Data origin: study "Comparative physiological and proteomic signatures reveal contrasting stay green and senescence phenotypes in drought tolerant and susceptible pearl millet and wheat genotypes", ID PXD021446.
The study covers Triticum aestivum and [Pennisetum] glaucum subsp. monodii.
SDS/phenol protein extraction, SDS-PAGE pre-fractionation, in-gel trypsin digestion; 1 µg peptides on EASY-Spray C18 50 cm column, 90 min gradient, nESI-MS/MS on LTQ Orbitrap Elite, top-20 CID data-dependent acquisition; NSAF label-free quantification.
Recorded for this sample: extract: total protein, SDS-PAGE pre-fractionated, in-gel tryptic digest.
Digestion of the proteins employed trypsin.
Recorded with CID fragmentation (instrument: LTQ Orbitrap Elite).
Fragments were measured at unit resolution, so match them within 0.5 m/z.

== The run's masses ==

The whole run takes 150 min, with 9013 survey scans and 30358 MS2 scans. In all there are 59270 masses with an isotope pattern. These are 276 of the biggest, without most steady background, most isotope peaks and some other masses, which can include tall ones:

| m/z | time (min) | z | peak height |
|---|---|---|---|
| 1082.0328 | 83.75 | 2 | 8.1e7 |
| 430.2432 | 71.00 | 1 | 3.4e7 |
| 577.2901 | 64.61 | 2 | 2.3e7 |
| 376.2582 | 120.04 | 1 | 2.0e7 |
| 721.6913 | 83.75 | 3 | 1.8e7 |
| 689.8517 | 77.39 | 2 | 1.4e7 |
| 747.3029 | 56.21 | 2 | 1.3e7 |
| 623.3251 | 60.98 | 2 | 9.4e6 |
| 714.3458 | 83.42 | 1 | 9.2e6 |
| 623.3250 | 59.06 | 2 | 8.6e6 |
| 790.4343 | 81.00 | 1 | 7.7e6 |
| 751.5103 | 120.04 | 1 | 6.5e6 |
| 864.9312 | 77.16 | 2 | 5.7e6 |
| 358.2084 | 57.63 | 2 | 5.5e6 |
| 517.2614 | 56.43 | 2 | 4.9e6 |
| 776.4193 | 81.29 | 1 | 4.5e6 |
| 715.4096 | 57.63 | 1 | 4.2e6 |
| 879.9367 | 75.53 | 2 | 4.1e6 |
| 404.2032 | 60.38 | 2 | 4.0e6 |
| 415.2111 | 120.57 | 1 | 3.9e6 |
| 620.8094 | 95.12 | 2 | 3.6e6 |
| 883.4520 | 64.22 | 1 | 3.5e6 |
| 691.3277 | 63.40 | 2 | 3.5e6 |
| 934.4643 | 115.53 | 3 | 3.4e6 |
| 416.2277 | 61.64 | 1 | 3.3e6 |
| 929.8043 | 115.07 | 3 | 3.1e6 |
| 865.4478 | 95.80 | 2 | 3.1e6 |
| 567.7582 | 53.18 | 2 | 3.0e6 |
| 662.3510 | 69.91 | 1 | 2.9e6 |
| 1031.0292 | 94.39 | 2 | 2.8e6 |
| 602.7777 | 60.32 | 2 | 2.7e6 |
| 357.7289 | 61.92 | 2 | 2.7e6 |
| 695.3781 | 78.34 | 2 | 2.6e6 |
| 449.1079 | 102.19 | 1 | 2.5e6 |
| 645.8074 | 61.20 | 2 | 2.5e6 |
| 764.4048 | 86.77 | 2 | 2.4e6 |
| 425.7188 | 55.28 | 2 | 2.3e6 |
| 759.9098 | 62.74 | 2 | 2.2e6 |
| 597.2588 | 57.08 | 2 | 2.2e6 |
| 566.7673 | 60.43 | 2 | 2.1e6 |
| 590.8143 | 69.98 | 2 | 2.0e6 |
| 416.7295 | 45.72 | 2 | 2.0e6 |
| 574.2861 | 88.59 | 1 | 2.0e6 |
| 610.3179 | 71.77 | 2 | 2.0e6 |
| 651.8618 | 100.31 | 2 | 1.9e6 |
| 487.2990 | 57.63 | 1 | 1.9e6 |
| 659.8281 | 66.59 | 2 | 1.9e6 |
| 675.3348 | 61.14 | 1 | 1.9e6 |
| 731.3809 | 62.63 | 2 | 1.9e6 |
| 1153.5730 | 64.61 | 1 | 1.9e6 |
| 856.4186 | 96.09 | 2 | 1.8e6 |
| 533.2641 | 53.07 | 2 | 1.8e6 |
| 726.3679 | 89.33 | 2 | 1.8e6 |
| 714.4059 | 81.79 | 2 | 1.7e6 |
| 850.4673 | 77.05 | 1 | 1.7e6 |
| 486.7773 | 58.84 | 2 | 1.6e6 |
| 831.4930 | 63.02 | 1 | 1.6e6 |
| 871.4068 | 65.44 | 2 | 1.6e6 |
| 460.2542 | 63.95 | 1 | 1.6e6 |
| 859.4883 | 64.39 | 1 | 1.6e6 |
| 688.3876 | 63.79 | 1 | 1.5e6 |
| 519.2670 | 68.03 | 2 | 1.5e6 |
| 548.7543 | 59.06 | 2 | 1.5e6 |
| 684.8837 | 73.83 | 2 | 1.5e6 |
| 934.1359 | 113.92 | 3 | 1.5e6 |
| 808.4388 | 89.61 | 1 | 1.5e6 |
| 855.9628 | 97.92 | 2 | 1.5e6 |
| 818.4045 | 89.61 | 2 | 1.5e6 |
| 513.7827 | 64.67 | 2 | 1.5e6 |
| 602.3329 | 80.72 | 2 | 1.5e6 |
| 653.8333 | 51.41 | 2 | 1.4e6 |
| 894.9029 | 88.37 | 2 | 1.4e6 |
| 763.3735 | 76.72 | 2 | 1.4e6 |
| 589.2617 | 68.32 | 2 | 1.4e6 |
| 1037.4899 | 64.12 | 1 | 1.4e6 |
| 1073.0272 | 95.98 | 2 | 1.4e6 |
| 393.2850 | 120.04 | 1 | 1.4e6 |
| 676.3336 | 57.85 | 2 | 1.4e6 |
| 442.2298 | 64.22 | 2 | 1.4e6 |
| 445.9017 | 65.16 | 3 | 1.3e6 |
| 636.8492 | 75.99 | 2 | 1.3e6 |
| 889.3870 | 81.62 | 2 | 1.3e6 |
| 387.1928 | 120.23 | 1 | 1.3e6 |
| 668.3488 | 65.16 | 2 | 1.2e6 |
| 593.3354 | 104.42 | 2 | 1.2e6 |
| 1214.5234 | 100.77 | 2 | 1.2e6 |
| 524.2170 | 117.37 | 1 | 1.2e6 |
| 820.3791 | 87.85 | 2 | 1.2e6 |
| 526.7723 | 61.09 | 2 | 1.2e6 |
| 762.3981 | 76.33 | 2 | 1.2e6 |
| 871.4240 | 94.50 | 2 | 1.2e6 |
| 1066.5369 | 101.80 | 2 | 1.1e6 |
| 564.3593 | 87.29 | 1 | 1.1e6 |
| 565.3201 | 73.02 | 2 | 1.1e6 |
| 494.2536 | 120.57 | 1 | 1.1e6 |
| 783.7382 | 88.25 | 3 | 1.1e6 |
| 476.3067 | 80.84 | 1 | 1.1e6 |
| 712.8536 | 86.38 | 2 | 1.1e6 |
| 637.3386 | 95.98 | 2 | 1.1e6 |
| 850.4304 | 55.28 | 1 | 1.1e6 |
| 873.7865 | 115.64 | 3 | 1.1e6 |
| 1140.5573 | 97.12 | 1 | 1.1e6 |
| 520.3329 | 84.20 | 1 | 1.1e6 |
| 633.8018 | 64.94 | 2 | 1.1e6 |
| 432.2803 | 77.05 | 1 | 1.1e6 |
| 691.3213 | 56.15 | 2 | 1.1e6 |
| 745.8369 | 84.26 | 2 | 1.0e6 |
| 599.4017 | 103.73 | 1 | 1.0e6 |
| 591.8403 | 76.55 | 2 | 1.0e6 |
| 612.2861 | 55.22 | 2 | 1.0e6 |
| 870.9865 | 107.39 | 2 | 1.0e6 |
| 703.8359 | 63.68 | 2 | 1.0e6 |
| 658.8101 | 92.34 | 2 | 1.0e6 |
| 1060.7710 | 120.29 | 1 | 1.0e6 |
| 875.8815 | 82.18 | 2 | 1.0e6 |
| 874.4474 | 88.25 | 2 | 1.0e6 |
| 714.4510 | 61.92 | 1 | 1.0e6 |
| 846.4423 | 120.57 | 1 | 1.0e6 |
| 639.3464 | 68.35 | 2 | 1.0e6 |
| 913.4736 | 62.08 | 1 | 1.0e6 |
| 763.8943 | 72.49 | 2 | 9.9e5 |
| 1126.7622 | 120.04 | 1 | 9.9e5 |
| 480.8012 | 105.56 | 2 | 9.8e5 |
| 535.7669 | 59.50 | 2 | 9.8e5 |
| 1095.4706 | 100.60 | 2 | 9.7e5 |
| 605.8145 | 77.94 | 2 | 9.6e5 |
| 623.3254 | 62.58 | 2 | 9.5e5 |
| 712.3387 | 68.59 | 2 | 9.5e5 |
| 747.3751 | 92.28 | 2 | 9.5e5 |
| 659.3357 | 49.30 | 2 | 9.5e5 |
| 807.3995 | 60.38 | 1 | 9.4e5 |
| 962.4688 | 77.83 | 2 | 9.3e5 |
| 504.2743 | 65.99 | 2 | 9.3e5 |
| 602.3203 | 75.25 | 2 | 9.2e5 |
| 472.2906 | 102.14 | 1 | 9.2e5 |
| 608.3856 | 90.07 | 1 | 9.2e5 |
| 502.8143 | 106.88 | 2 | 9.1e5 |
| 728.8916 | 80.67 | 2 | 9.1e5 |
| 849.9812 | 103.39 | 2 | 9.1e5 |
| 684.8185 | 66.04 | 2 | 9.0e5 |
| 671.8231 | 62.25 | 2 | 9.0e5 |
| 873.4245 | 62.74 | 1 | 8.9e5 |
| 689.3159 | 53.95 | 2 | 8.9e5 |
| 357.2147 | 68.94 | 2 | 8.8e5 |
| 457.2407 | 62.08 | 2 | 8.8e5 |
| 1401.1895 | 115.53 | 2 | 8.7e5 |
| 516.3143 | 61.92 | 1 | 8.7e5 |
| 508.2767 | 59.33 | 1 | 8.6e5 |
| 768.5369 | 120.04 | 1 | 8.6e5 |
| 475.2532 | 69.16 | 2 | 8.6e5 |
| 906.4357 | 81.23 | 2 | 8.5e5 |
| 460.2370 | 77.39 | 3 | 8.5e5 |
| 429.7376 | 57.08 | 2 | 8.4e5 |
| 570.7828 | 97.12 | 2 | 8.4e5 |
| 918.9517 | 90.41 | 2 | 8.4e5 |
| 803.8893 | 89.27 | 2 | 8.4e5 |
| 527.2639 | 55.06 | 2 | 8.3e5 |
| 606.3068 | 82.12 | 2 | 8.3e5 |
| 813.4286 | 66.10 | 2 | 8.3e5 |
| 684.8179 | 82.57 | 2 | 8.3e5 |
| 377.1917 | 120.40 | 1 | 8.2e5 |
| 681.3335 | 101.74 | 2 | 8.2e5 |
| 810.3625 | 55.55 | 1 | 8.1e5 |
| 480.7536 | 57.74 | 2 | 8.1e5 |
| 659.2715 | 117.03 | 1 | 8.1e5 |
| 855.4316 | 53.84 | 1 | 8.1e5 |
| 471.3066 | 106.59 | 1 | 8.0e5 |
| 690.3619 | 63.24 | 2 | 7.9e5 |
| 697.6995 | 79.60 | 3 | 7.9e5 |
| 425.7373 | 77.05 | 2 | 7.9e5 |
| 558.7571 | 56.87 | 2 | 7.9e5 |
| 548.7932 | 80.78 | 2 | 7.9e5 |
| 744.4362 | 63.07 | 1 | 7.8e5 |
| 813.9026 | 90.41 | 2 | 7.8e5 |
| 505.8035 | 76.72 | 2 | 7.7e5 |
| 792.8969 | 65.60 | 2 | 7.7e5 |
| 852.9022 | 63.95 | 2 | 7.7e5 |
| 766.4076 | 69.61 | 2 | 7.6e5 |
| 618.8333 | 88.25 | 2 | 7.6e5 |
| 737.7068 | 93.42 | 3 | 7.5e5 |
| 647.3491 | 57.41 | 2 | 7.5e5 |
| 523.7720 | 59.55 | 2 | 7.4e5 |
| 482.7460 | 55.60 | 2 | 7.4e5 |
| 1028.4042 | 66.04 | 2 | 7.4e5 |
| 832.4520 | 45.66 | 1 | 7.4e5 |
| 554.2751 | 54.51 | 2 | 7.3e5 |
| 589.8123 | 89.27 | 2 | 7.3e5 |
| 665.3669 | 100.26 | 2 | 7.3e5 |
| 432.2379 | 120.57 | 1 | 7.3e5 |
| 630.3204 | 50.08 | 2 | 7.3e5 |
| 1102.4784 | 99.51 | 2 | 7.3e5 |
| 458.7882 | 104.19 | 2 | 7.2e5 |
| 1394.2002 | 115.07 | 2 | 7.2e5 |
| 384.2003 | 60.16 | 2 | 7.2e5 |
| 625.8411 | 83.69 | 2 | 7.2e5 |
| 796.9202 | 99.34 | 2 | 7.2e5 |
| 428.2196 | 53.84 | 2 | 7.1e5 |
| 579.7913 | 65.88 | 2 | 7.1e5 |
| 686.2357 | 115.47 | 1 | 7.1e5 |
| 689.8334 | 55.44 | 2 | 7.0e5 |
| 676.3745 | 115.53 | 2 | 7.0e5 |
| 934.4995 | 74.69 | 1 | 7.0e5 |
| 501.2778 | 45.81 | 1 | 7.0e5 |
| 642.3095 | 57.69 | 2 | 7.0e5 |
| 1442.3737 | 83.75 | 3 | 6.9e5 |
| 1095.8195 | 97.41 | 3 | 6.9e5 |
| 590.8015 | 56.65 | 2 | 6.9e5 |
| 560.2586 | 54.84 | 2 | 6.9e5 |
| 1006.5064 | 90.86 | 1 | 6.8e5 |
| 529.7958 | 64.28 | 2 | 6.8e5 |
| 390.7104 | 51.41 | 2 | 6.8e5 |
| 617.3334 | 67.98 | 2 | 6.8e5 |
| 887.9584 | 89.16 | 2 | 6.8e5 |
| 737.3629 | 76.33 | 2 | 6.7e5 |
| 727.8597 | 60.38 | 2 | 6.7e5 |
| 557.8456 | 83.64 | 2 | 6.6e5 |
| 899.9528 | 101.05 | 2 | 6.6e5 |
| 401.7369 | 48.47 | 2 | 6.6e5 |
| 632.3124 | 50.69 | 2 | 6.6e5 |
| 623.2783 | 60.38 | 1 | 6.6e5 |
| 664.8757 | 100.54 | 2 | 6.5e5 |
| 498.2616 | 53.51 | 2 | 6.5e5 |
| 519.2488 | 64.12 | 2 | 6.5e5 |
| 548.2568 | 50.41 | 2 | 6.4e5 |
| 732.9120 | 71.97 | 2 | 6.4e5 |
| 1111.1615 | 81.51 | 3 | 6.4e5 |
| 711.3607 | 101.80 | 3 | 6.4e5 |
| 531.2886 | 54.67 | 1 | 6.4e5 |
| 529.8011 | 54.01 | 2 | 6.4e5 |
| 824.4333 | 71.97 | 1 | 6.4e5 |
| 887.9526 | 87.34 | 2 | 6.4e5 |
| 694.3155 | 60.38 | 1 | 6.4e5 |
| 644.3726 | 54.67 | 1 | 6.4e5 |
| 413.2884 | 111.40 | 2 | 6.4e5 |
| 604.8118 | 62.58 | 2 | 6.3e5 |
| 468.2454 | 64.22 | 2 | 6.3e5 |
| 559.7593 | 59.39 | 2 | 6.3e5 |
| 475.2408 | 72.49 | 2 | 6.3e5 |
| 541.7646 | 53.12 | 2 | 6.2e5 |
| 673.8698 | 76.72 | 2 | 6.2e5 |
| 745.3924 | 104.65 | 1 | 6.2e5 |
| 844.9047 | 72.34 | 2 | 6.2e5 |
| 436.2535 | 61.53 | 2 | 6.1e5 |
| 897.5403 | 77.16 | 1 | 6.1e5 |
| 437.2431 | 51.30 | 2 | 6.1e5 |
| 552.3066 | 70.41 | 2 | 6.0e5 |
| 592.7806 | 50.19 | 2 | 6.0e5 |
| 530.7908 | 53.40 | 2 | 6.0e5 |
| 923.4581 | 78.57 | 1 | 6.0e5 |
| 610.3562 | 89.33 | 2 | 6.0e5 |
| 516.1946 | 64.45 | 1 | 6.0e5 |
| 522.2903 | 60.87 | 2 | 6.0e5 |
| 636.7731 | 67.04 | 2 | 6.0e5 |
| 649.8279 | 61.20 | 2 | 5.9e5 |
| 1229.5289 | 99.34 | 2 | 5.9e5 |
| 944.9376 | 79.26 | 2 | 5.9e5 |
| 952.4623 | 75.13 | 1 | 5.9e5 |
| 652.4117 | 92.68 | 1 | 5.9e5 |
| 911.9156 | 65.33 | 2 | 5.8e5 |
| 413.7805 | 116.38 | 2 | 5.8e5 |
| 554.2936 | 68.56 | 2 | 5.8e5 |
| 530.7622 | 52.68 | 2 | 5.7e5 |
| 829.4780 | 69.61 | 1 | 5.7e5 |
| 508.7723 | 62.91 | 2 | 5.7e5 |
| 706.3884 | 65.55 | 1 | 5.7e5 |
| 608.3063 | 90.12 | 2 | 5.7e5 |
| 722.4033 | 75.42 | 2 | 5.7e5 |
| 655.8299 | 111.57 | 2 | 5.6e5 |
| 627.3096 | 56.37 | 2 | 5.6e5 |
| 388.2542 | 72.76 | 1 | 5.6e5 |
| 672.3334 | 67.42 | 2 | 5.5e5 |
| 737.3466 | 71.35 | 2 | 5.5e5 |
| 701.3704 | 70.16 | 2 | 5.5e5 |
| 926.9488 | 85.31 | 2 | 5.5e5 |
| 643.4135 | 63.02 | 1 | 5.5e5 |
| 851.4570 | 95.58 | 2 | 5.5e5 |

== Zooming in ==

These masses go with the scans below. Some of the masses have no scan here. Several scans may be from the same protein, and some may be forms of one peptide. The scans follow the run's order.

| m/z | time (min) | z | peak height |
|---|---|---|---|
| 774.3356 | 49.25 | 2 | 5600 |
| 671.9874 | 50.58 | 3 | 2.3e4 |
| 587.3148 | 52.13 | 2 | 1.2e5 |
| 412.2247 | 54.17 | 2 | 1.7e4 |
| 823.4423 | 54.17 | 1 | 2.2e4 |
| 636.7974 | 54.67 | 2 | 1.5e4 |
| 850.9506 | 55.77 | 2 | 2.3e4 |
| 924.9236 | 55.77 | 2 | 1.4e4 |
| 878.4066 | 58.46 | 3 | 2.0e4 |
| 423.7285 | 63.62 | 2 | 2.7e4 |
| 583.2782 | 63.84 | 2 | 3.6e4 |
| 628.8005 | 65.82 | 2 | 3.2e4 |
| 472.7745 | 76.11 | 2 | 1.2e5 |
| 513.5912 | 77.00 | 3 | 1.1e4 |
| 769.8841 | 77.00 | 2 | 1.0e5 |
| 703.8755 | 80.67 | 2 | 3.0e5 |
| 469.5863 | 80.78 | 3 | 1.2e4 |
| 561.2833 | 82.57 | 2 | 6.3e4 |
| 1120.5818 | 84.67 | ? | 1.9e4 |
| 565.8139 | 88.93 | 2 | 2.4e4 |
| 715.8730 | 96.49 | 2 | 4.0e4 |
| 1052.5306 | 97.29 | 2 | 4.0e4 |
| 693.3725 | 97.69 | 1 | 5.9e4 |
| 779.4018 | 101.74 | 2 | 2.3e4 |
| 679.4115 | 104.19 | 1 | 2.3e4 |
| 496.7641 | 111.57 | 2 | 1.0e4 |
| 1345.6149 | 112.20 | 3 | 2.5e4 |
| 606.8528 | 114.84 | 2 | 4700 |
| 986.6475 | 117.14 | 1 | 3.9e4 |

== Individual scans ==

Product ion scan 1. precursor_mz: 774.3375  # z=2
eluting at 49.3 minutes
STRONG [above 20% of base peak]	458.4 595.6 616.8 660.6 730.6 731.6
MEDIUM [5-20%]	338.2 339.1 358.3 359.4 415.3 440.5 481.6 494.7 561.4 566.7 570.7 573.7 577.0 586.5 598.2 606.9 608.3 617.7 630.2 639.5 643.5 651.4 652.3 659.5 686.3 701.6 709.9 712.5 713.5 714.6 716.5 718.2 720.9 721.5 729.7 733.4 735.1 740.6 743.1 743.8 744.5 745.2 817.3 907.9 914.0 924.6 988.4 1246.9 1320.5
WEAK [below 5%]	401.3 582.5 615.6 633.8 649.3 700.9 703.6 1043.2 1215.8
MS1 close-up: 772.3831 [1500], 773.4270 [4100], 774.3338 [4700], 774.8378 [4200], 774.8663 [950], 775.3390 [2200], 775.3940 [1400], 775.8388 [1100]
Best match: VESPM(ox)K(carb)EDGTTASH
Confidence: more likely than not, 65%
Lower-ranked matches: something else (less likely, 35%)
Fragment assignments: 415.3 (y4) | 616.8 (y11++) | 651.4 (y12-H2O++) | 660.6 (y12++) | 817.3 (y8) | 988.4 (y9)

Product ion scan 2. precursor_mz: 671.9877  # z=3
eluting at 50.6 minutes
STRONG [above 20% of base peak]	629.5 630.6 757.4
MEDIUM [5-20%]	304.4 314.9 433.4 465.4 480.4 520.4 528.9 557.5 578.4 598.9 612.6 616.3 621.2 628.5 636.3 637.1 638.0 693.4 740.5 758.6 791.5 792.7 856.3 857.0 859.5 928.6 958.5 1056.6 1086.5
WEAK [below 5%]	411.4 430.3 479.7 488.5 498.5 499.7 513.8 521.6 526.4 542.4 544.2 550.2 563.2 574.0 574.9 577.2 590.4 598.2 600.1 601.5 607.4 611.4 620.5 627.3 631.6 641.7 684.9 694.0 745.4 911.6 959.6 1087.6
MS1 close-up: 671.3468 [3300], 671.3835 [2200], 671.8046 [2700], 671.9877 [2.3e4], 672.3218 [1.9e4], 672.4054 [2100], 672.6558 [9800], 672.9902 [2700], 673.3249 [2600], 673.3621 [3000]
Best match: AGDKEDENVQK(carb)QPVEER
Confidence: highly likely, 90%
Fragment assignments: 304.4 (y2) | 430.3 (b8++) | 433.4 (y3) | 528.9 (y8++) | 578.4 (y9++) | 611.4 (y5-H2O) | 616.3 (b6) | 629.5 (b11++ or y5) | 693.4 (b12++) | 745.4 (b7) | 757.4 (y6) | 758.6 (y6 M+1) | 791.5 (b14++) | 859.5 (b8) | 928.6 (y7) | 958.5 (b9) | 959.6 (b9 M+1) | 1056.6 (y8) | 1086.5 (b10) | 1087.6 (b10 M+1)

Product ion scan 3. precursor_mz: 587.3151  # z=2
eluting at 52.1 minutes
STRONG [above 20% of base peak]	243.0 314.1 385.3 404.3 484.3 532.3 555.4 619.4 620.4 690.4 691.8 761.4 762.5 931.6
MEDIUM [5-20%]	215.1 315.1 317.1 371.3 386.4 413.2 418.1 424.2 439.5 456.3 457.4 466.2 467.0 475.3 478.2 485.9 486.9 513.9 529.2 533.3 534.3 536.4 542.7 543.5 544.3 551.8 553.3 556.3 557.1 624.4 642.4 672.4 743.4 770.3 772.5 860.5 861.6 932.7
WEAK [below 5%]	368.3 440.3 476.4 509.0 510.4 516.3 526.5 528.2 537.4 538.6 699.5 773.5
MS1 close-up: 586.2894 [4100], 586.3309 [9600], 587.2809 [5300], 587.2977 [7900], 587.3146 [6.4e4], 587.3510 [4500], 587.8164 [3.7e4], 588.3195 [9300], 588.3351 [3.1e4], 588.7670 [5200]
Best match: LEAVAASGASAAR
Confidence: almost certain, 99%
Fragment assignments: 215.1 (a2) | 314.1 (b3) | 317.1 (y3) | 385.3 (a4) | 404.3 (y4) | 413.2 (b4) | 456.3 (a5) | 475.3 (y5) | 476.4 (y5 M+1) | 484.3 (b5) | 532.3 (y6) | 533.3 (y6 M+1) | 555.4 (b6) | 556.3 (b6 M+1) | 619.4 (y7) | 620.4 (y7 M+1) | 624.4 (b7-H2O) | 642.4 (b7) | 672.4 (y8-H2O) | 690.4 (y8) | 699.5 (b8) | 743.4 (y9-H2O) | 761.4 (y9) | 762.5 (y9 M+1) | 770.3 (b9) | 860.5 (y10) | 861.6 (y10 M+1) | 931.6 (y11) | 932.7 (y11 M+1)

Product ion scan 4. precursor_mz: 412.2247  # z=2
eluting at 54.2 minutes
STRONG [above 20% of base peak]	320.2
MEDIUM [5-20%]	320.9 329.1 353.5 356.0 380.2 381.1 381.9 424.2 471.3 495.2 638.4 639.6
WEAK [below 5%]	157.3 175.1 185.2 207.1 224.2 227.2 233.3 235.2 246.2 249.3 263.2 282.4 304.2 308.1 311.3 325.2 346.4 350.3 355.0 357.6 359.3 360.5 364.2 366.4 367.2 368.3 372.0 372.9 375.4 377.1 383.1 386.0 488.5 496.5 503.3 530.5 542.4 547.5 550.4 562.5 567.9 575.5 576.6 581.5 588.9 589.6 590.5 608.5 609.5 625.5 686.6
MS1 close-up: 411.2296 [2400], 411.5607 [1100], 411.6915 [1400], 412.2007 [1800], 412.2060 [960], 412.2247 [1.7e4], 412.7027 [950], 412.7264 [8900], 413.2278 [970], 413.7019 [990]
Best match: (ac)-AAPAAAPGR
Confidence: almost certain, 99%
Fragment assignments: 175.1 (y1) | 320.2 (y7++) | 329.1 (y3) | 356.0 (y8++) | 424.2 (b5) | 471.3 (y5) | 495.2 (b6) | 542.4 (y6) | 639.6 (y7)

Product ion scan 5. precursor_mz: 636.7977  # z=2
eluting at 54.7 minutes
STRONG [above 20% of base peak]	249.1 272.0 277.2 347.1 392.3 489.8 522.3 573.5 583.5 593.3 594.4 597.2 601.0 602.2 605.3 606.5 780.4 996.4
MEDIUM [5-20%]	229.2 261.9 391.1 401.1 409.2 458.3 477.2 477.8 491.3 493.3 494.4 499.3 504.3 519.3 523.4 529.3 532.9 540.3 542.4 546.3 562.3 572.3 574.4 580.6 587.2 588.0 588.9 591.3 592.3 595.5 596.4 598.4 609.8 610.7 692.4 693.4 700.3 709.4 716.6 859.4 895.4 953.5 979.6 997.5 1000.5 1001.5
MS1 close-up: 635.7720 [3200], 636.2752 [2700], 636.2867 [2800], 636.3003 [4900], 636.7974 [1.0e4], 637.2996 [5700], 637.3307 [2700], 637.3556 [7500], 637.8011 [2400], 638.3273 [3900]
Best match: YLTDAM(ox)K(carb)ESR
Confidence: highly likely, 90%
Fragment assignments: 249.1 (a2) | 277.2 (b2) | 391.1 (y3) | 493.3 (b4) | 562.3 (y4) | 709.4 (y5) | 780.4 (y6) | 895.4 (y7) | 996.4 (y8) | 997.5 (y8 M+1)

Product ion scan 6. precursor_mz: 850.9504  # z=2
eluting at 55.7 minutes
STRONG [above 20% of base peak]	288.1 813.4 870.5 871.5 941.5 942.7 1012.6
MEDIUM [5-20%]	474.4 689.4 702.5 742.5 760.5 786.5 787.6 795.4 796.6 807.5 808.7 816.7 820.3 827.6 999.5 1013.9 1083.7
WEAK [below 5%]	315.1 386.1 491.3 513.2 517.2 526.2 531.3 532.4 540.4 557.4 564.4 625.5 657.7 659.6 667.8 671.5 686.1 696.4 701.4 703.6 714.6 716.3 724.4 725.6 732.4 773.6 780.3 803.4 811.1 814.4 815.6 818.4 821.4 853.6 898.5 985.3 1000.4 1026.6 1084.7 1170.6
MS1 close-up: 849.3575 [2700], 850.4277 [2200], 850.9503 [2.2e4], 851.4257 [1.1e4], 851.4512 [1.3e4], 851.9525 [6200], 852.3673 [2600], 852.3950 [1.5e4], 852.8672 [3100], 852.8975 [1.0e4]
Best match: SGVVTSSAAAPAPAK(carb)TSR
Confidence: about even, 40%
Lower-ranked matches: something else (about even, 60%)
Fragment assignments: 531.3 (b6) | 671.5 (b8-H2O) | 689.4 (b8) | 702.5 (y6) | 703.6 (y6 M+1) | 732.4 (a9) | 760.5 (b9) | 803.4 (a10) | 807.5 (y17++) | 813.4 (b10-H2O) | 814.4 (b10-H2O M+1) | 870.5 (y8) | 871.5 (y8 M+1) | 941.5 (y9) | 942.7 (y9 M+1) | 999.5 (b12) | 1000.4 (b12 M+1) | 1012.6 (y10) | 1083.7 (y11) | 1084.7 (y11 M+1) | 1170.6 (y12)

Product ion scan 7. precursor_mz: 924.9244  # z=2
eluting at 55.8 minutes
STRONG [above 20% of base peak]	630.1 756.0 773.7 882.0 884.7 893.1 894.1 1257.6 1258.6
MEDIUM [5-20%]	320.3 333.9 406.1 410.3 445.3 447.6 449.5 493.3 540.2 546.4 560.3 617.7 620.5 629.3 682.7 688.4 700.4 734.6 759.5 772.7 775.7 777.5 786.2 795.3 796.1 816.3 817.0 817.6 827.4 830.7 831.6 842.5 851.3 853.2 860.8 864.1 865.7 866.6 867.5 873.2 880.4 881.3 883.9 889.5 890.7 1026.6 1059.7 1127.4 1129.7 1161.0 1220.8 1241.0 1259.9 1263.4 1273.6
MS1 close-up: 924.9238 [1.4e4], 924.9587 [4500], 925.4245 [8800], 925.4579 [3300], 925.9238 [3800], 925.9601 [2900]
Best match: (ac)-M(ox)DTGEPTGTAAAAAGGEKR
Confidence: almost certain, 99%
Fragment assignments: 406.1 (b3) | 546.4 (y5) | 620.5 (y14-H2O++) | 688.4 (y7) | 759.5 (y8) | 830.7 (y9 or y18++) | 1059.7 (y12) | 1257.6 (y14)

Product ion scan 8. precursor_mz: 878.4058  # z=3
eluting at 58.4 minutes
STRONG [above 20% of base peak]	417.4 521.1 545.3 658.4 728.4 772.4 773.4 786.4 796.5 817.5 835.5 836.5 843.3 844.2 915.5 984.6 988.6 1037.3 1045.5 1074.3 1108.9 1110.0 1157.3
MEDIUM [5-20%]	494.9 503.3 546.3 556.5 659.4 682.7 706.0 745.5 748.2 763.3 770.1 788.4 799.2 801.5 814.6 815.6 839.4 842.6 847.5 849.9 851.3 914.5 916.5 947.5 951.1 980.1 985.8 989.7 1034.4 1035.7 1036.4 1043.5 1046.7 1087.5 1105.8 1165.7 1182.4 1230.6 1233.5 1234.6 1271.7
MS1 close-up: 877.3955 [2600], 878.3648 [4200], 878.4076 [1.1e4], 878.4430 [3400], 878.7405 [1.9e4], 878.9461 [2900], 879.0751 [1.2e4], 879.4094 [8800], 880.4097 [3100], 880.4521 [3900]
Best match: AAESREESSSAQENNEQQLGALER
Confidence: almost certain, 99%
Fragment assignments: 417.4 (y3) | 545.3 (y5) | 546.3 (y5 M+1) | 658.4 (y6) | 659.4 (y6 M+1) | 786.4 (y7) | 851.3 (b16-H2O++) | 914.5 (y8) | 915.5 (b17-H2O++) | 947.5 (b9) | 988.6 (b18++) | 1034.4 (b10) | 1043.5 (y9) | 1087.5 (b11-H2O) | 1165.7 (b22++) | 1233.5 (b12) | 1234.6 (b12 M+1) | 1271.7 (y11)

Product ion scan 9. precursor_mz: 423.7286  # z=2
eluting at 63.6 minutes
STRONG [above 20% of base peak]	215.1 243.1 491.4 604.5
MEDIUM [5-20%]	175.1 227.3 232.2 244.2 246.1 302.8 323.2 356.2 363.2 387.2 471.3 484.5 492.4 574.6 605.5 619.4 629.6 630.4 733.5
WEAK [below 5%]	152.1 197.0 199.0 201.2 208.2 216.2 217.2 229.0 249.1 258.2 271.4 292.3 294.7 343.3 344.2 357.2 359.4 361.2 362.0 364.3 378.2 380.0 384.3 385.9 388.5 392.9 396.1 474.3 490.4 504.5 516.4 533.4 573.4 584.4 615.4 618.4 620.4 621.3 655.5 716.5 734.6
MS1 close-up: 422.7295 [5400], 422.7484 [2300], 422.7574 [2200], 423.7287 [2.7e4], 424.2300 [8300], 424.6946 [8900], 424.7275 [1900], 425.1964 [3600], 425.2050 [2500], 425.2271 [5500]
Best match: LELQMGR
Confidence: highly likely, 90%
Lower-ranked matches: IELQMGR (less likely, 5%)
Fragment assignments under the best match: 175.1 (y1) | 215.1 (a2 or y2-NH3) | 232.2 (y2) | 243.1 (b2) | 246.1 (y4++) | 302.8 (y5++) | 356.2 (b3) | 357.2 (b3 M+1) | 363.2 (y3) | 364.3 (y3 M+1) | 474.3 (y4-NH3) | 491.4 (y4) | 492.4 (y4 M+1) | 604.5 (y5) | 605.5 (y5 M+1) | 615.4 (b5) | 655.5 (b6-NH3) | 733.5 (y6)

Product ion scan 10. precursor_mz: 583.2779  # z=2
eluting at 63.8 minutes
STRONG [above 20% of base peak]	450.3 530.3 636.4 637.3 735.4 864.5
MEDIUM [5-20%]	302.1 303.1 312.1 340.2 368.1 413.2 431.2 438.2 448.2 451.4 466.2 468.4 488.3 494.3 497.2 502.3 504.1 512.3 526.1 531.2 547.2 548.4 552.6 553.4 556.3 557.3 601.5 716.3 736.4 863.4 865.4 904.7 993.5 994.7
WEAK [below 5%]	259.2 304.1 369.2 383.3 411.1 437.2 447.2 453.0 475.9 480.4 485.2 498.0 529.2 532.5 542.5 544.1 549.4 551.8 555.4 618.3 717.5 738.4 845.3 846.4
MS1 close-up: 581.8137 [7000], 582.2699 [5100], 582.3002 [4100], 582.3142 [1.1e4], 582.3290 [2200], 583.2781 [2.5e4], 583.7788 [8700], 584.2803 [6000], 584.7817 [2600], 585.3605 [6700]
Best match: TAEEVADFGAR
Confidence: almost certain, 99%
Fragment assignments: 302.1 (b3) | 303.1 (y3) | 413.2 (b4-H2O) | 431.2 (b4) | 450.3 (y4) | 451.4 (y4 M+1) | 502.3 (a5) | 512.3 (b5-H2O) | 530.3 (b5) | 531.2 (b5 M+1) | 547.2 (y5-H2O) | 618.3 (y6-H2O) | 636.4 (y6) | 637.3 (y6 M+1) | 716.3 (b7) | 735.4 (y7) | 736.4 (y7 M+1) | 845.3 (b8-H2O) | 863.4 (b8) | 864.5 (y8) | 865.4 (y8 M+1) | 993.5 (y9) | 994.7 (y9 M+1)

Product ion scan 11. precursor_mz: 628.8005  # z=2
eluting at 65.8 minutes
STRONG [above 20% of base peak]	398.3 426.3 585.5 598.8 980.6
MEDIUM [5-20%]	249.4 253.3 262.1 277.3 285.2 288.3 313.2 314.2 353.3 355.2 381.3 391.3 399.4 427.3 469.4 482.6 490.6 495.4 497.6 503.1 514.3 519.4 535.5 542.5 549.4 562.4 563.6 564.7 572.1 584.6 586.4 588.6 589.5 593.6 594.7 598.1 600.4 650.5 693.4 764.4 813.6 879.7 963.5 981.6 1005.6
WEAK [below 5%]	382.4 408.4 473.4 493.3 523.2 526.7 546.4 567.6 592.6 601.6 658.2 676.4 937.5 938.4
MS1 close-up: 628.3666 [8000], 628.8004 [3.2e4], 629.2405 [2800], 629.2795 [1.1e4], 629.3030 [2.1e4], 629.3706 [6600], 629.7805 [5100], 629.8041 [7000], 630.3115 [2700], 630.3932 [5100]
Relative to scan 5, the neutral mass is about 15.99 Da lighter. The peaks in common include scan 5's b2, b4, y3 and y4. Shifted by that mass: scan 5's y5 to 693.4, y6 to 764.4, y8 to 980.6.
Best match: YLTDAMK(carb)ESR
Confidence: highly likely, 90%
Fragment assignments: 249.4 (a2) | 262.1 (y2) | 277.3 (b2) | 391.3 (y3) | 493.3 (b4) | 546.4 (b5-H2O) | 562.4 (y4) | 676.4 (y5-NH3) | 693.4 (y5) | 764.4 (y6) | 963.5 (y8-NH3) | 980.6 (y8) | 981.6 (y8 M+1)

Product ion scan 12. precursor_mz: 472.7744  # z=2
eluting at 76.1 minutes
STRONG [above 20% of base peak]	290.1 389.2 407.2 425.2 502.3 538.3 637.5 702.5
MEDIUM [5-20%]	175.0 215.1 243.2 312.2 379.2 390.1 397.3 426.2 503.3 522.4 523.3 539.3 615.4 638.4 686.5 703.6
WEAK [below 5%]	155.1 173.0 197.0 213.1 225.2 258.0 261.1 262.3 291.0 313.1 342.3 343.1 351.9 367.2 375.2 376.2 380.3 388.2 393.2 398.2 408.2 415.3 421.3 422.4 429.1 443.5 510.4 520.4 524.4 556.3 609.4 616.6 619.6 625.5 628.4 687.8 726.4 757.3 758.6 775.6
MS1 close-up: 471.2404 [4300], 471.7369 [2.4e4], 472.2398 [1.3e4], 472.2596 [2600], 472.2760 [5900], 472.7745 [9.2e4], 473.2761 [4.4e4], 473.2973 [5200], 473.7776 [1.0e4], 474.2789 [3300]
Best match: ELSILVDR
Confidence: almost certain, 99%
Fragment assignments: 175.0 (y1) | 215.1 (a2) | 225.2 (b2-H2O) | 243.2 (b2) | 290.1 (y2) | 312.2 (b3-H2O) | 351.9 (y6++) | 389.2 (y3) | 390.1 (y3 M+1) | 425.2 (b4-H2O) | 426.2 (b4-H2O M+1) | 502.3 (y4) | 503.3 (y4 M+1) | 538.3 (b5-H2O) | 539.3 (b5-H2O M+1) | 556.3 (b5) | 615.4 (y5) | 616.6 (y5 M+1) | 637.5 (b6-H2O) | 638.4 (b6-H2O M+1) | 702.5 (y6) | 703.6 (y6 M+1)

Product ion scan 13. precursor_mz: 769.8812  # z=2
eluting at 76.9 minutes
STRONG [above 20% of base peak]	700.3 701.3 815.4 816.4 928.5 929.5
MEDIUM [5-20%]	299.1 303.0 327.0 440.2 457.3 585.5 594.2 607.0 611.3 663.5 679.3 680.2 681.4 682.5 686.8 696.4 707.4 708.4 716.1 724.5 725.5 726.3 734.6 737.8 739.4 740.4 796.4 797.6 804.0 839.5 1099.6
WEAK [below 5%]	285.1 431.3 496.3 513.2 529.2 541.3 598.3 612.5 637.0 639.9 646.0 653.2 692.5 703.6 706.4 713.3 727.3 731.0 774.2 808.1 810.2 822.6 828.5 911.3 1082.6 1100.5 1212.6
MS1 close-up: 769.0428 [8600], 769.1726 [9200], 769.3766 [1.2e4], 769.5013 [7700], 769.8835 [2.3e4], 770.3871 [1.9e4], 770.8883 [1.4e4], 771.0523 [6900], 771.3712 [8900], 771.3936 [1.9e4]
Best match: YYLK(carb)IDPQGDGAR
Confidence: highly likely, 90%
Fragment assignments: 299.1 (a2) | 327.0 (b2) | 440.2 (b3) | 457.3 (y5-H2O) | 594.2 (b4-NH3) | 607.0 (y11++) | 611.3 (b4) | 612.5 (b4 M+1) | 696.4 (a5) | 700.3 (y7) | 701.3 (y7 M+1) | 706.4 (b5-H2O) | 707.4 (b5-NH3) | 708.4 (b5-NH3 M+1) | 724.5 (b5) | 815.4 (y8) | 816.4 (y8 M+1) | 839.5 (b6) | 928.5 (y9) | 929.5 (y9 M+1) | 1099.6 (y10) | 1100.5 (y10 M+1) | 1212.6 (y11)

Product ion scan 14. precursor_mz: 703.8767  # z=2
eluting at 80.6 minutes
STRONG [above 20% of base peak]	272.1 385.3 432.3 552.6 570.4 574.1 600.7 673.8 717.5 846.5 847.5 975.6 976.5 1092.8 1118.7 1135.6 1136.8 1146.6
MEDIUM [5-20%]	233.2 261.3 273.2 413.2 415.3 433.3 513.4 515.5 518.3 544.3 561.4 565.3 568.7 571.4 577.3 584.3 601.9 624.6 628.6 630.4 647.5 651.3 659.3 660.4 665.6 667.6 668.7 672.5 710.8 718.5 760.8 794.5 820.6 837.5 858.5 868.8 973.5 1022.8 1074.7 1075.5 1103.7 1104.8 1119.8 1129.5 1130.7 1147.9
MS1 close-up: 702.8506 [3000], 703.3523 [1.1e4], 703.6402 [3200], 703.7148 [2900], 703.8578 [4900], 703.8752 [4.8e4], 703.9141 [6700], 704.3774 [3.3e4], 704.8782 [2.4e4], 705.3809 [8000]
Best match: FIK(carb)EEFGQIPR
Confidence: highly likely, 90%
Fragment assignments: 233.2 (a2) | 261.3 (b2) | 272.1 (y2) | 385.3 (y3) | 415.3 (b3-NH3) | 432.3 (b3) | 433.3 (b3 M+1) | 513.4 (y4) | 544.3 (b4-NH3) | 561.4 (b4) | 570.4 (y5) | 571.4 (y5 M+1) | 574.1 (y9++) | 630.4 (y10++) | 672.5 (b5-H2O) | 717.5 (y6) | 718.5 (y6 M+1) | 837.5 (b6) | 846.5 (y7) | 847.5 (y7 M+1) | 975.6 (y8) | 976.5 (y8 M+1) | 1129.5 (y9-NH3) | 1130.7 (y9-NH3 M+1) | 1135.6 (b9) | 1136.8 (b9 M+1) | 1146.6 (y9)

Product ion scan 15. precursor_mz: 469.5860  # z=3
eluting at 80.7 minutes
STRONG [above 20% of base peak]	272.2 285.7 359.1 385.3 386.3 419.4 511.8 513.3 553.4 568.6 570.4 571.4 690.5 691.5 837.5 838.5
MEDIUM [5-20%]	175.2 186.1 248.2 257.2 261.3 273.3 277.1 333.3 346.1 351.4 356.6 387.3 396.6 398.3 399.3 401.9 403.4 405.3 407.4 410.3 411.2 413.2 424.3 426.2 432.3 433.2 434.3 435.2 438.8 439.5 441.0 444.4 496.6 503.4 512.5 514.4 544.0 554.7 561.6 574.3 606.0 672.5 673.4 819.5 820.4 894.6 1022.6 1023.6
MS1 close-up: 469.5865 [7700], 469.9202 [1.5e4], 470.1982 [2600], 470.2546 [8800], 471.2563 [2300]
Same neutral mass as scan 14, in a different charge state and at about the same time. The peaks in common include scan 14's b2, b3, b6, y2, y3, y4, y5 and y9++.
Best match: FIK(carb)EEFGQIPR
Confidence: highly likely, 85%
Lower-ranked matches: something else (less likely, 15%)
Fragment assignments: 175.2 (y1) | 257.2 (y4++) | 261.3 (b2) | 272.2 (y2) | 285.7 (y5++) | 359.1 (y6++) | 385.3 (y3) | 386.3 (y3 M+1) | 410.3 (b6-H2O++) | 419.4 (b6++) | 432.3 (b3) | 433.2 (b3 M+1) | 438.8 (b7-H2O++) | 511.8 (b8++) | 513.3 (y4) | 514.4 (y4 M+1) | 553.4 (y5-NH3) | 568.6 (b9++) | 570.4 (y5) | 571.4 (y5 M+1) | 574.3 (y9++) | 672.5 (b5-H2O) | 673.4 (b5-NH3) | 690.5 (b5) | 691.5 (b5 M+1) | 820.4 (b6-NH3) | 837.5 (b6) | 894.6 (b7) | 1022.6 (b8)

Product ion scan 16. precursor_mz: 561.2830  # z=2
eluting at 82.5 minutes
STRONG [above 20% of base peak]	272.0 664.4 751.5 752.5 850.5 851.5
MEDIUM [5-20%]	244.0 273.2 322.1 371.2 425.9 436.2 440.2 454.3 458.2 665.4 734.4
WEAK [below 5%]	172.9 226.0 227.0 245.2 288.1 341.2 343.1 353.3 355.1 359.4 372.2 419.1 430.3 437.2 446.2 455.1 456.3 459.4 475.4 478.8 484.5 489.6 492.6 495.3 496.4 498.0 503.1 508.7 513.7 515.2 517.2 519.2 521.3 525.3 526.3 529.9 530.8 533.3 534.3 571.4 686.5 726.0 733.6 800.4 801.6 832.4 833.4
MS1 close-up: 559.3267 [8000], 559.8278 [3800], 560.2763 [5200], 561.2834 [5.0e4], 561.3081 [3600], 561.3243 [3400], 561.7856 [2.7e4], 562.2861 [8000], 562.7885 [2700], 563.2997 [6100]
Best match: DGVVSLDNFR
Confidence: highly likely, 95%
Fragment assignments: 172.9 (b2) | 244.0 (a3) | 272.0 (b3) | 322.1 (y2) | 343.1 (a4) | 353.3 (b4-H2O) | 371.2 (b4) | 372.2 (b4 M+1) | 425.9 (y7++) | 436.2 (y3) | 437.2 (y3 M+1) | 440.2 (b5-H2O) | 458.2 (b5) | 534.3 (y4-NH3) | 664.4 (y5) | 665.4 (y5 M+1) | 751.5 (y6) | 752.5 (y6 M+1) | 832.4 (y7-H2O) | 833.4 (y7-NH3) | 850.5 (y7) | 851.5 (y7 M+1)

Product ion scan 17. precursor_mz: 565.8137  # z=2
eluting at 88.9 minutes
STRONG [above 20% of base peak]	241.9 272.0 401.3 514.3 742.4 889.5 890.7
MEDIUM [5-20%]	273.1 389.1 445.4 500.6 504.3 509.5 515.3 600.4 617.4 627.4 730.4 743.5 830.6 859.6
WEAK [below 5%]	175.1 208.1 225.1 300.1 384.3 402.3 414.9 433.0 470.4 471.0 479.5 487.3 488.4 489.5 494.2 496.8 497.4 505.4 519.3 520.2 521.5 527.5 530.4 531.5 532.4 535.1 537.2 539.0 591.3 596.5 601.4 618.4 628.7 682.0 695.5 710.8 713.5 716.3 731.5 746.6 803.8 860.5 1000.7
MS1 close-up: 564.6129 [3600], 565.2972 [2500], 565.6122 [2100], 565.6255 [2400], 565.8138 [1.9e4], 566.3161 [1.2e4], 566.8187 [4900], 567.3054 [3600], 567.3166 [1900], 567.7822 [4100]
Best match: LQFDLLEPR
Confidence: almost certain, 99%
Fragment assignments: 175.1 (y1) | 225.1 (b2-NH3) | 272.0 (y2) | 389.1 (b3) | 401.3 (y3) | 402.3 (y3 M+1) | 500.6 (y8-H2O++) | 504.3 (b4) | 514.3 (y4) | 515.3 (y4 M+1) | 617.4 (b5) | 618.4 (b5 M+1) | 627.4 (y5) | 730.4 (b6) | 731.5 (b6 M+1) | 742.4 (y6) | 743.5 (y6 M+1) | 859.6 (b7) | 860.5 (b7 M+1) | 889.5 (y7)

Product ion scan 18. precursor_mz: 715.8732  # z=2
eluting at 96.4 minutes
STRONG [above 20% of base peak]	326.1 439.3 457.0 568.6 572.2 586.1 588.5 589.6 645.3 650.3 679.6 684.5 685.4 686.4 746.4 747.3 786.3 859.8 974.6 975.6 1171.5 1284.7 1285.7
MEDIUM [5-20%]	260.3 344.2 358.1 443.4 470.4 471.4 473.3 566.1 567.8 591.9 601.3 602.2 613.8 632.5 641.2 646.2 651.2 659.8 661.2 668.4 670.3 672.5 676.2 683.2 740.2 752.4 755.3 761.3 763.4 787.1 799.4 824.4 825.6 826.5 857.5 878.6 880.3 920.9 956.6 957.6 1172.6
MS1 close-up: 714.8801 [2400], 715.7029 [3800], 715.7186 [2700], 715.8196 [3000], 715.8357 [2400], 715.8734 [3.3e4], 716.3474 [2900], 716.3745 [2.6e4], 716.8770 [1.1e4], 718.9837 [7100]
Best match: (ac)-AETIDLTGDGGVLK
Confidence: almost certain, 99%
Fragment assignments: 260.3 (y2) | 326.1 (b3-H2O) | 344.2 (b3) | 439.3 (b4-H2O) | 457.0 (b4) | 473.3 (y5) | 572.2 (b5) | 588.5 (y6) | 645.3 (y7) | 646.2 (y7 M+1) | 685.4 (b6) | 686.4 (b6 M+1) | 746.4 (y8) | 747.3 (y8 M+1) | 786.3 (b7) | 787.1 (b7 M+1) | 974.6 (y10) | 975.6 (y10 M+1) | 1171.5 (b12) | 1172.6 (b12 M+1) | 1284.7 (b13) | 1285.7 (b13 M+1)

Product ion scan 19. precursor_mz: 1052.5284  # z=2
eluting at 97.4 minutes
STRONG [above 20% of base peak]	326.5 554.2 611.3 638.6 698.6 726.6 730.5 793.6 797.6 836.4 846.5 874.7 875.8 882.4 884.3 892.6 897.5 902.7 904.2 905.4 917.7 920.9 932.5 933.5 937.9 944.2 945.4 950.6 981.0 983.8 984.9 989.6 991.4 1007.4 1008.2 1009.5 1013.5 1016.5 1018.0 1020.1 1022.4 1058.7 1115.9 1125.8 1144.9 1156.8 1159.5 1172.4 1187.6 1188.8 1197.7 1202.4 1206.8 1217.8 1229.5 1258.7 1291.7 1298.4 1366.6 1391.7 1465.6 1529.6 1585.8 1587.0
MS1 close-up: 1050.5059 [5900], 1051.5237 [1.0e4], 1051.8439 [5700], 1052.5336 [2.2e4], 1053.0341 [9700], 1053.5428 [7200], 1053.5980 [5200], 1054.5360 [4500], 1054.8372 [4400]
Best match: (pyro)-QGMAAVFQEIGGGKDVTSGLR
Confidence: less likely, 35%
Lower-ranked matches: something else (more likely than not, 65%)
Fragment assignments: 730.5 (y7-NH3) | 875.8 (y8) | 932.5 (y9) | 933.5 (y9 M+1) | 945.4 (b9) | 989.6 (y10) | 1058.7 (b10) | 1159.5 (y12) | 1172.4 (b12) | 1229.5 (b13)

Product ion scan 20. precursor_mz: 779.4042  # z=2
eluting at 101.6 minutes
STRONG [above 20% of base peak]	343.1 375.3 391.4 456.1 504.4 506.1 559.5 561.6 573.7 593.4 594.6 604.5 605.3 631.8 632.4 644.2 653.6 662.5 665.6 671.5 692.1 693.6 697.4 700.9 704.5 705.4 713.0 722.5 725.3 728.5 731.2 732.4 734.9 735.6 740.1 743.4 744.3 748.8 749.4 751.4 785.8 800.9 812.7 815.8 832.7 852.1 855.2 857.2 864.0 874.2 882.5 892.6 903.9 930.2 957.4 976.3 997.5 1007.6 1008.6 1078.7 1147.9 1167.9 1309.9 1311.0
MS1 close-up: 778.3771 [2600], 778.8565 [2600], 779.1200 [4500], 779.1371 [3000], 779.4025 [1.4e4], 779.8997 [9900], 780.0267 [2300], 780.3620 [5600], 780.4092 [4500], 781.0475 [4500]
Best match: TFGSSADIFAGIFPK
Confidence: more likely than not, 70%
Lower-ranked matches: something else (less likely, 30%)
Fragment assignments: 375.3 (b4-H2O) | 391.4 (y3) | 504.4 (y4) | 561.6 (y5) | 632.4 (y6) | 892.6 (y8) | 997.5 (b10) | 1007.6 (y9) | 1078.7 (y10) | 1309.9 (y13) | 1311.0 (y13 M+1)

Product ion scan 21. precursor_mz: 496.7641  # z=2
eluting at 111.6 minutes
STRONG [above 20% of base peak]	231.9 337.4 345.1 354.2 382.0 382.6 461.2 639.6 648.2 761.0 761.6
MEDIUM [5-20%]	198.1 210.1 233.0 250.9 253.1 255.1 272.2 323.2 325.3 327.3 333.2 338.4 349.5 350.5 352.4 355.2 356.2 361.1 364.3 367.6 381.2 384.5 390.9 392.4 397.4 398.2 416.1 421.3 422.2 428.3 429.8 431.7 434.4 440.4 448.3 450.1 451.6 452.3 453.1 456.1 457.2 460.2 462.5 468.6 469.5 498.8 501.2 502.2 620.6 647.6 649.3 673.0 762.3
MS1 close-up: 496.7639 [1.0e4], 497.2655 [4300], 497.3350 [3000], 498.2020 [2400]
Best match: (pyro)-QLEFFIGR
Confidence: less likely, 30%
Lower-ranked matches: something else (more likely than not, 70%)
Fragment assignments: 231.9 (y2) | 327.3 (y3-H2O) | 345.1 (y3) | 354.2 (b3) | 355.2 (b3 M+1) | 501.2 (b4) | 648.2 (b5) | 649.3 (b5 M+1)

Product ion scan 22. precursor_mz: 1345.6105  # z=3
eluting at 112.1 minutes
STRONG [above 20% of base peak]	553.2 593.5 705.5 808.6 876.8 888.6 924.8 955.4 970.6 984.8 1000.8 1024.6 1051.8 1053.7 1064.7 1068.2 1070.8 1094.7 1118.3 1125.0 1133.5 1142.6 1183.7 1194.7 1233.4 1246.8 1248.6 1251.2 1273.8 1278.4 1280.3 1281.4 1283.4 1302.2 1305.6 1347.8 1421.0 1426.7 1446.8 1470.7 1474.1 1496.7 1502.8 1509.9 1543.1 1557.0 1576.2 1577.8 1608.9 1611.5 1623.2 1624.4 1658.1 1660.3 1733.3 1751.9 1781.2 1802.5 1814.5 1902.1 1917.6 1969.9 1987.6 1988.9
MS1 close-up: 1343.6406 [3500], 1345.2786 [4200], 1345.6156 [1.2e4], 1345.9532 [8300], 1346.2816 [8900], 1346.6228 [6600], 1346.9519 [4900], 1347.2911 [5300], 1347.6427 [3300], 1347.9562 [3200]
Best match: NYEPPPGEFYFEVDDTSPVVQ(deam)DDPLLFDYNVEQR
Confidence: less likely, 35%
Lower-ranked matches: something else (more likely than not, 65%)
Fragment assignments: 808.6 (y6) | 1024.6 (y17++) | 1068.2 (y18++) | 1183.7 (y9) | 1194.7 (b10) | 1233.4 (y21++) | 1283.4 (y22++) | 1347.8 (y23++) | 1421.0 (y24++) | 1426.7 (b25++) | 1470.7 (b12) | 1502.8 (y25++) | 1557.0 (b27++) | 1576.2 (y26++) | 1802.5 (b31++) | 1969.9 (b17-H2O) | 1987.6 (b17)

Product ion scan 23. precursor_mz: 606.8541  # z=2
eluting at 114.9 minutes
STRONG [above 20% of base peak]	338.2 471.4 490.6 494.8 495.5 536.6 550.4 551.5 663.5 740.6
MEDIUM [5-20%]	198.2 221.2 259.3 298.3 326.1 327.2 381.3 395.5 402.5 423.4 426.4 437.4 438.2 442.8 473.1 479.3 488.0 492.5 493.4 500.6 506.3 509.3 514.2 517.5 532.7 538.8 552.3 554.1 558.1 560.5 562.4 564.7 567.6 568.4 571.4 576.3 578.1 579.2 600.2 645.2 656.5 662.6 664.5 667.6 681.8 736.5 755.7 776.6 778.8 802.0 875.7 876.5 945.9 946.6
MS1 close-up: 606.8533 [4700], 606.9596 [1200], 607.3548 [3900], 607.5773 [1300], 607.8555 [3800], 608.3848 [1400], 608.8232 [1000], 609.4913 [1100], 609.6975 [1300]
Best match: (pyro)-QIPLDILVYR
Confidence: almost certain, 99%
Fragment assignments: 338.2 (y2) | 437.4 (y3) | 494.8 (y8++) | 550.4 (b5 or y4) | 663.5 (y5) | 664.5 (y5 M+1) | 776.6 (b7) | 875.7 (b8) | 876.5 (b8 M+1)

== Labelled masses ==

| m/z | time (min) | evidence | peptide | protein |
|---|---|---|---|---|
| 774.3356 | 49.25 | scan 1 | VESPM(ox)K(carb)EDGTTASH (uncertain) | J domain-containing protein (A0A9R1DGP0), if the peptide is right |
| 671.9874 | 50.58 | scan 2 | AGDKEDENVQK(carb)QPVEER | SHSP domain-containing protein (A0A3B5XXN5) |
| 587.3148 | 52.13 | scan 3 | LEAVAASGASAAR | Adenylyl cyclase-associated protein (A0A3B6ILN4) |
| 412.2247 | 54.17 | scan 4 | (ac)-AAPAAAPGR | SHSP domain-containing protein (A0A3B5XXN5) |
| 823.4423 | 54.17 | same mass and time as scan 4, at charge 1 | (ac)-AAPAAAPGR | SHSP domain-containing protein (A0A3B5XXN5) |
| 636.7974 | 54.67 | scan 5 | YLTDAM(ox)K(carb)ESR | Protein kinase domain-containing protein (A0A3B6RMT6) |
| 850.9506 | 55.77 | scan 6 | SGVVTSSAAAPAPAK(carb)TSR (only a guess) | Adenylyl cyclase-associated protein (A0A3B6ILN4), if the peptide is right |
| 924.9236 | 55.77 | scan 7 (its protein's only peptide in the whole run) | (ac)-M(ox)DTGEPTGTAAAAAGGEKR | JmjC domain-containing protein (A0A9R1LUL7) (rests on one peptide) |
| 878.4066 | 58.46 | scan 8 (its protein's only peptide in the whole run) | AAESREESSSAQENNEQQLGALER | Pre-mRNA-splicing factor SYF1 (A0A9R1DX07) (rests on one peptide) |
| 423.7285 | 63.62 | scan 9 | LELQMGR | Adenylyl cyclase-associated protein (A0A3B6ILN4) |
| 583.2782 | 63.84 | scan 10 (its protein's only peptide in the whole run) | TAEEVADFGAR | Short-chain dehydrogenase/reductase (A0A3B6CBI9) (rests on one peptide) |
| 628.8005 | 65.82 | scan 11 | YLTDAMK(carb)ESR | Protein kinase domain-containing protein (A0A3B6RMT6) |
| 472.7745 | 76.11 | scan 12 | ELSILVDR | Alpha-mannosidase (A0A3B6N140) |
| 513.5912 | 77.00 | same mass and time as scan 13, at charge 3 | YYLK(carb)IDPQGDGAR | Alpha-mannosidase (A0A3B6N140) |
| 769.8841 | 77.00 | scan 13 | YYLK(carb)IDPQGDGAR | Alpha-mannosidase (A0A3B6N140) |
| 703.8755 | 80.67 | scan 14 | FIK(carb)EEFGQIPR | Alpha-mannosidase (A0A3B6N140) |
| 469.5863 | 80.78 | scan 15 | FIK(carb)EEFGQIPR | Alpha-mannosidase (A0A3B6N140) |
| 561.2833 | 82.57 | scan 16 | DGVVSLDNFR | Protein kinase domain-containing protein (A0A3B6RMT6) |
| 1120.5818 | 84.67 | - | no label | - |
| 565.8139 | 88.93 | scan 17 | LQFDLLEPR | Protein kinase domain-containing protein (A0A3B6RMT6) |
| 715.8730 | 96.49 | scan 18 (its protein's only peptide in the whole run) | (ac)-AETIDLTGDGGVLK | peptidylprolyl isomerase (A0A3B5Z0Y6) (rests on one peptide) |
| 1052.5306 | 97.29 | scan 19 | (pyro)-QGMAAVFQEIGGGKDVTSGLR (only a guess) | Adenylyl cyclase-associated protein (A0A3B6ILN4), if the peptide is right |
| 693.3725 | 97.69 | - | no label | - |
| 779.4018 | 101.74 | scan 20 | TFGSSADIFAGIFPK (uncertain) | Alpha-mannosidase (A0A3B6N140), if the peptide is right |
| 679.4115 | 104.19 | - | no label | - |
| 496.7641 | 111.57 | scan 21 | (pyro)-QLEFFIGR (only a guess) | Alpha-mannosidase (A0A3B6N140), if the peptide is right |
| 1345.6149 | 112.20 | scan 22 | NYEPPPGEFYFEVDDTSPVVQ(deam)DDPLLFDYNVEQR (only a guess) | Alpha-mannosidase (A0A3B6N140), if the peptide is right |
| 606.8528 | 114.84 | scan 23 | (pyro)-QIPLDILVYR | Protein kinase domain-containing protein (A0A3B6RMT6) |
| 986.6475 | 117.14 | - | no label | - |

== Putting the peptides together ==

- Scans 2 and 4: 2 peptides of SHSP domain-containing protein (LOC123043709, A0A3B5XXN5, Triticum aestivum). These scans cover residues 2-10 and 131-147 of its 216 residues.
- Scans 3 and 9: 2 peptides of Adenylyl cyclase-associated protein (LOC123090906, A0A3B6ILN4, Triticum aestivum). These scans cover residues 16-28 and 323-329 of its 480 residues. Scans 6 and 19 may belong here too.
- Scans 5, 11, 16, 17 and 23: 4 peptides of Protein kinase domain-containing protein (LOC123148266, A0A3B6RMT6, Triticum aestivum). These scans cover residues 439-448, 481-499 and 505-514 of its 622 residues.
- Scans 12, 13, 14 and 15: 3 peptides of Alpha-mannosidase (LOC123123515, A0A3B6N140, Triticum aestivum). These scans cover residues 159-169, 789-796 and 847-859 of its 1025 residues. Scans 20, 21 and 22 may belong here too.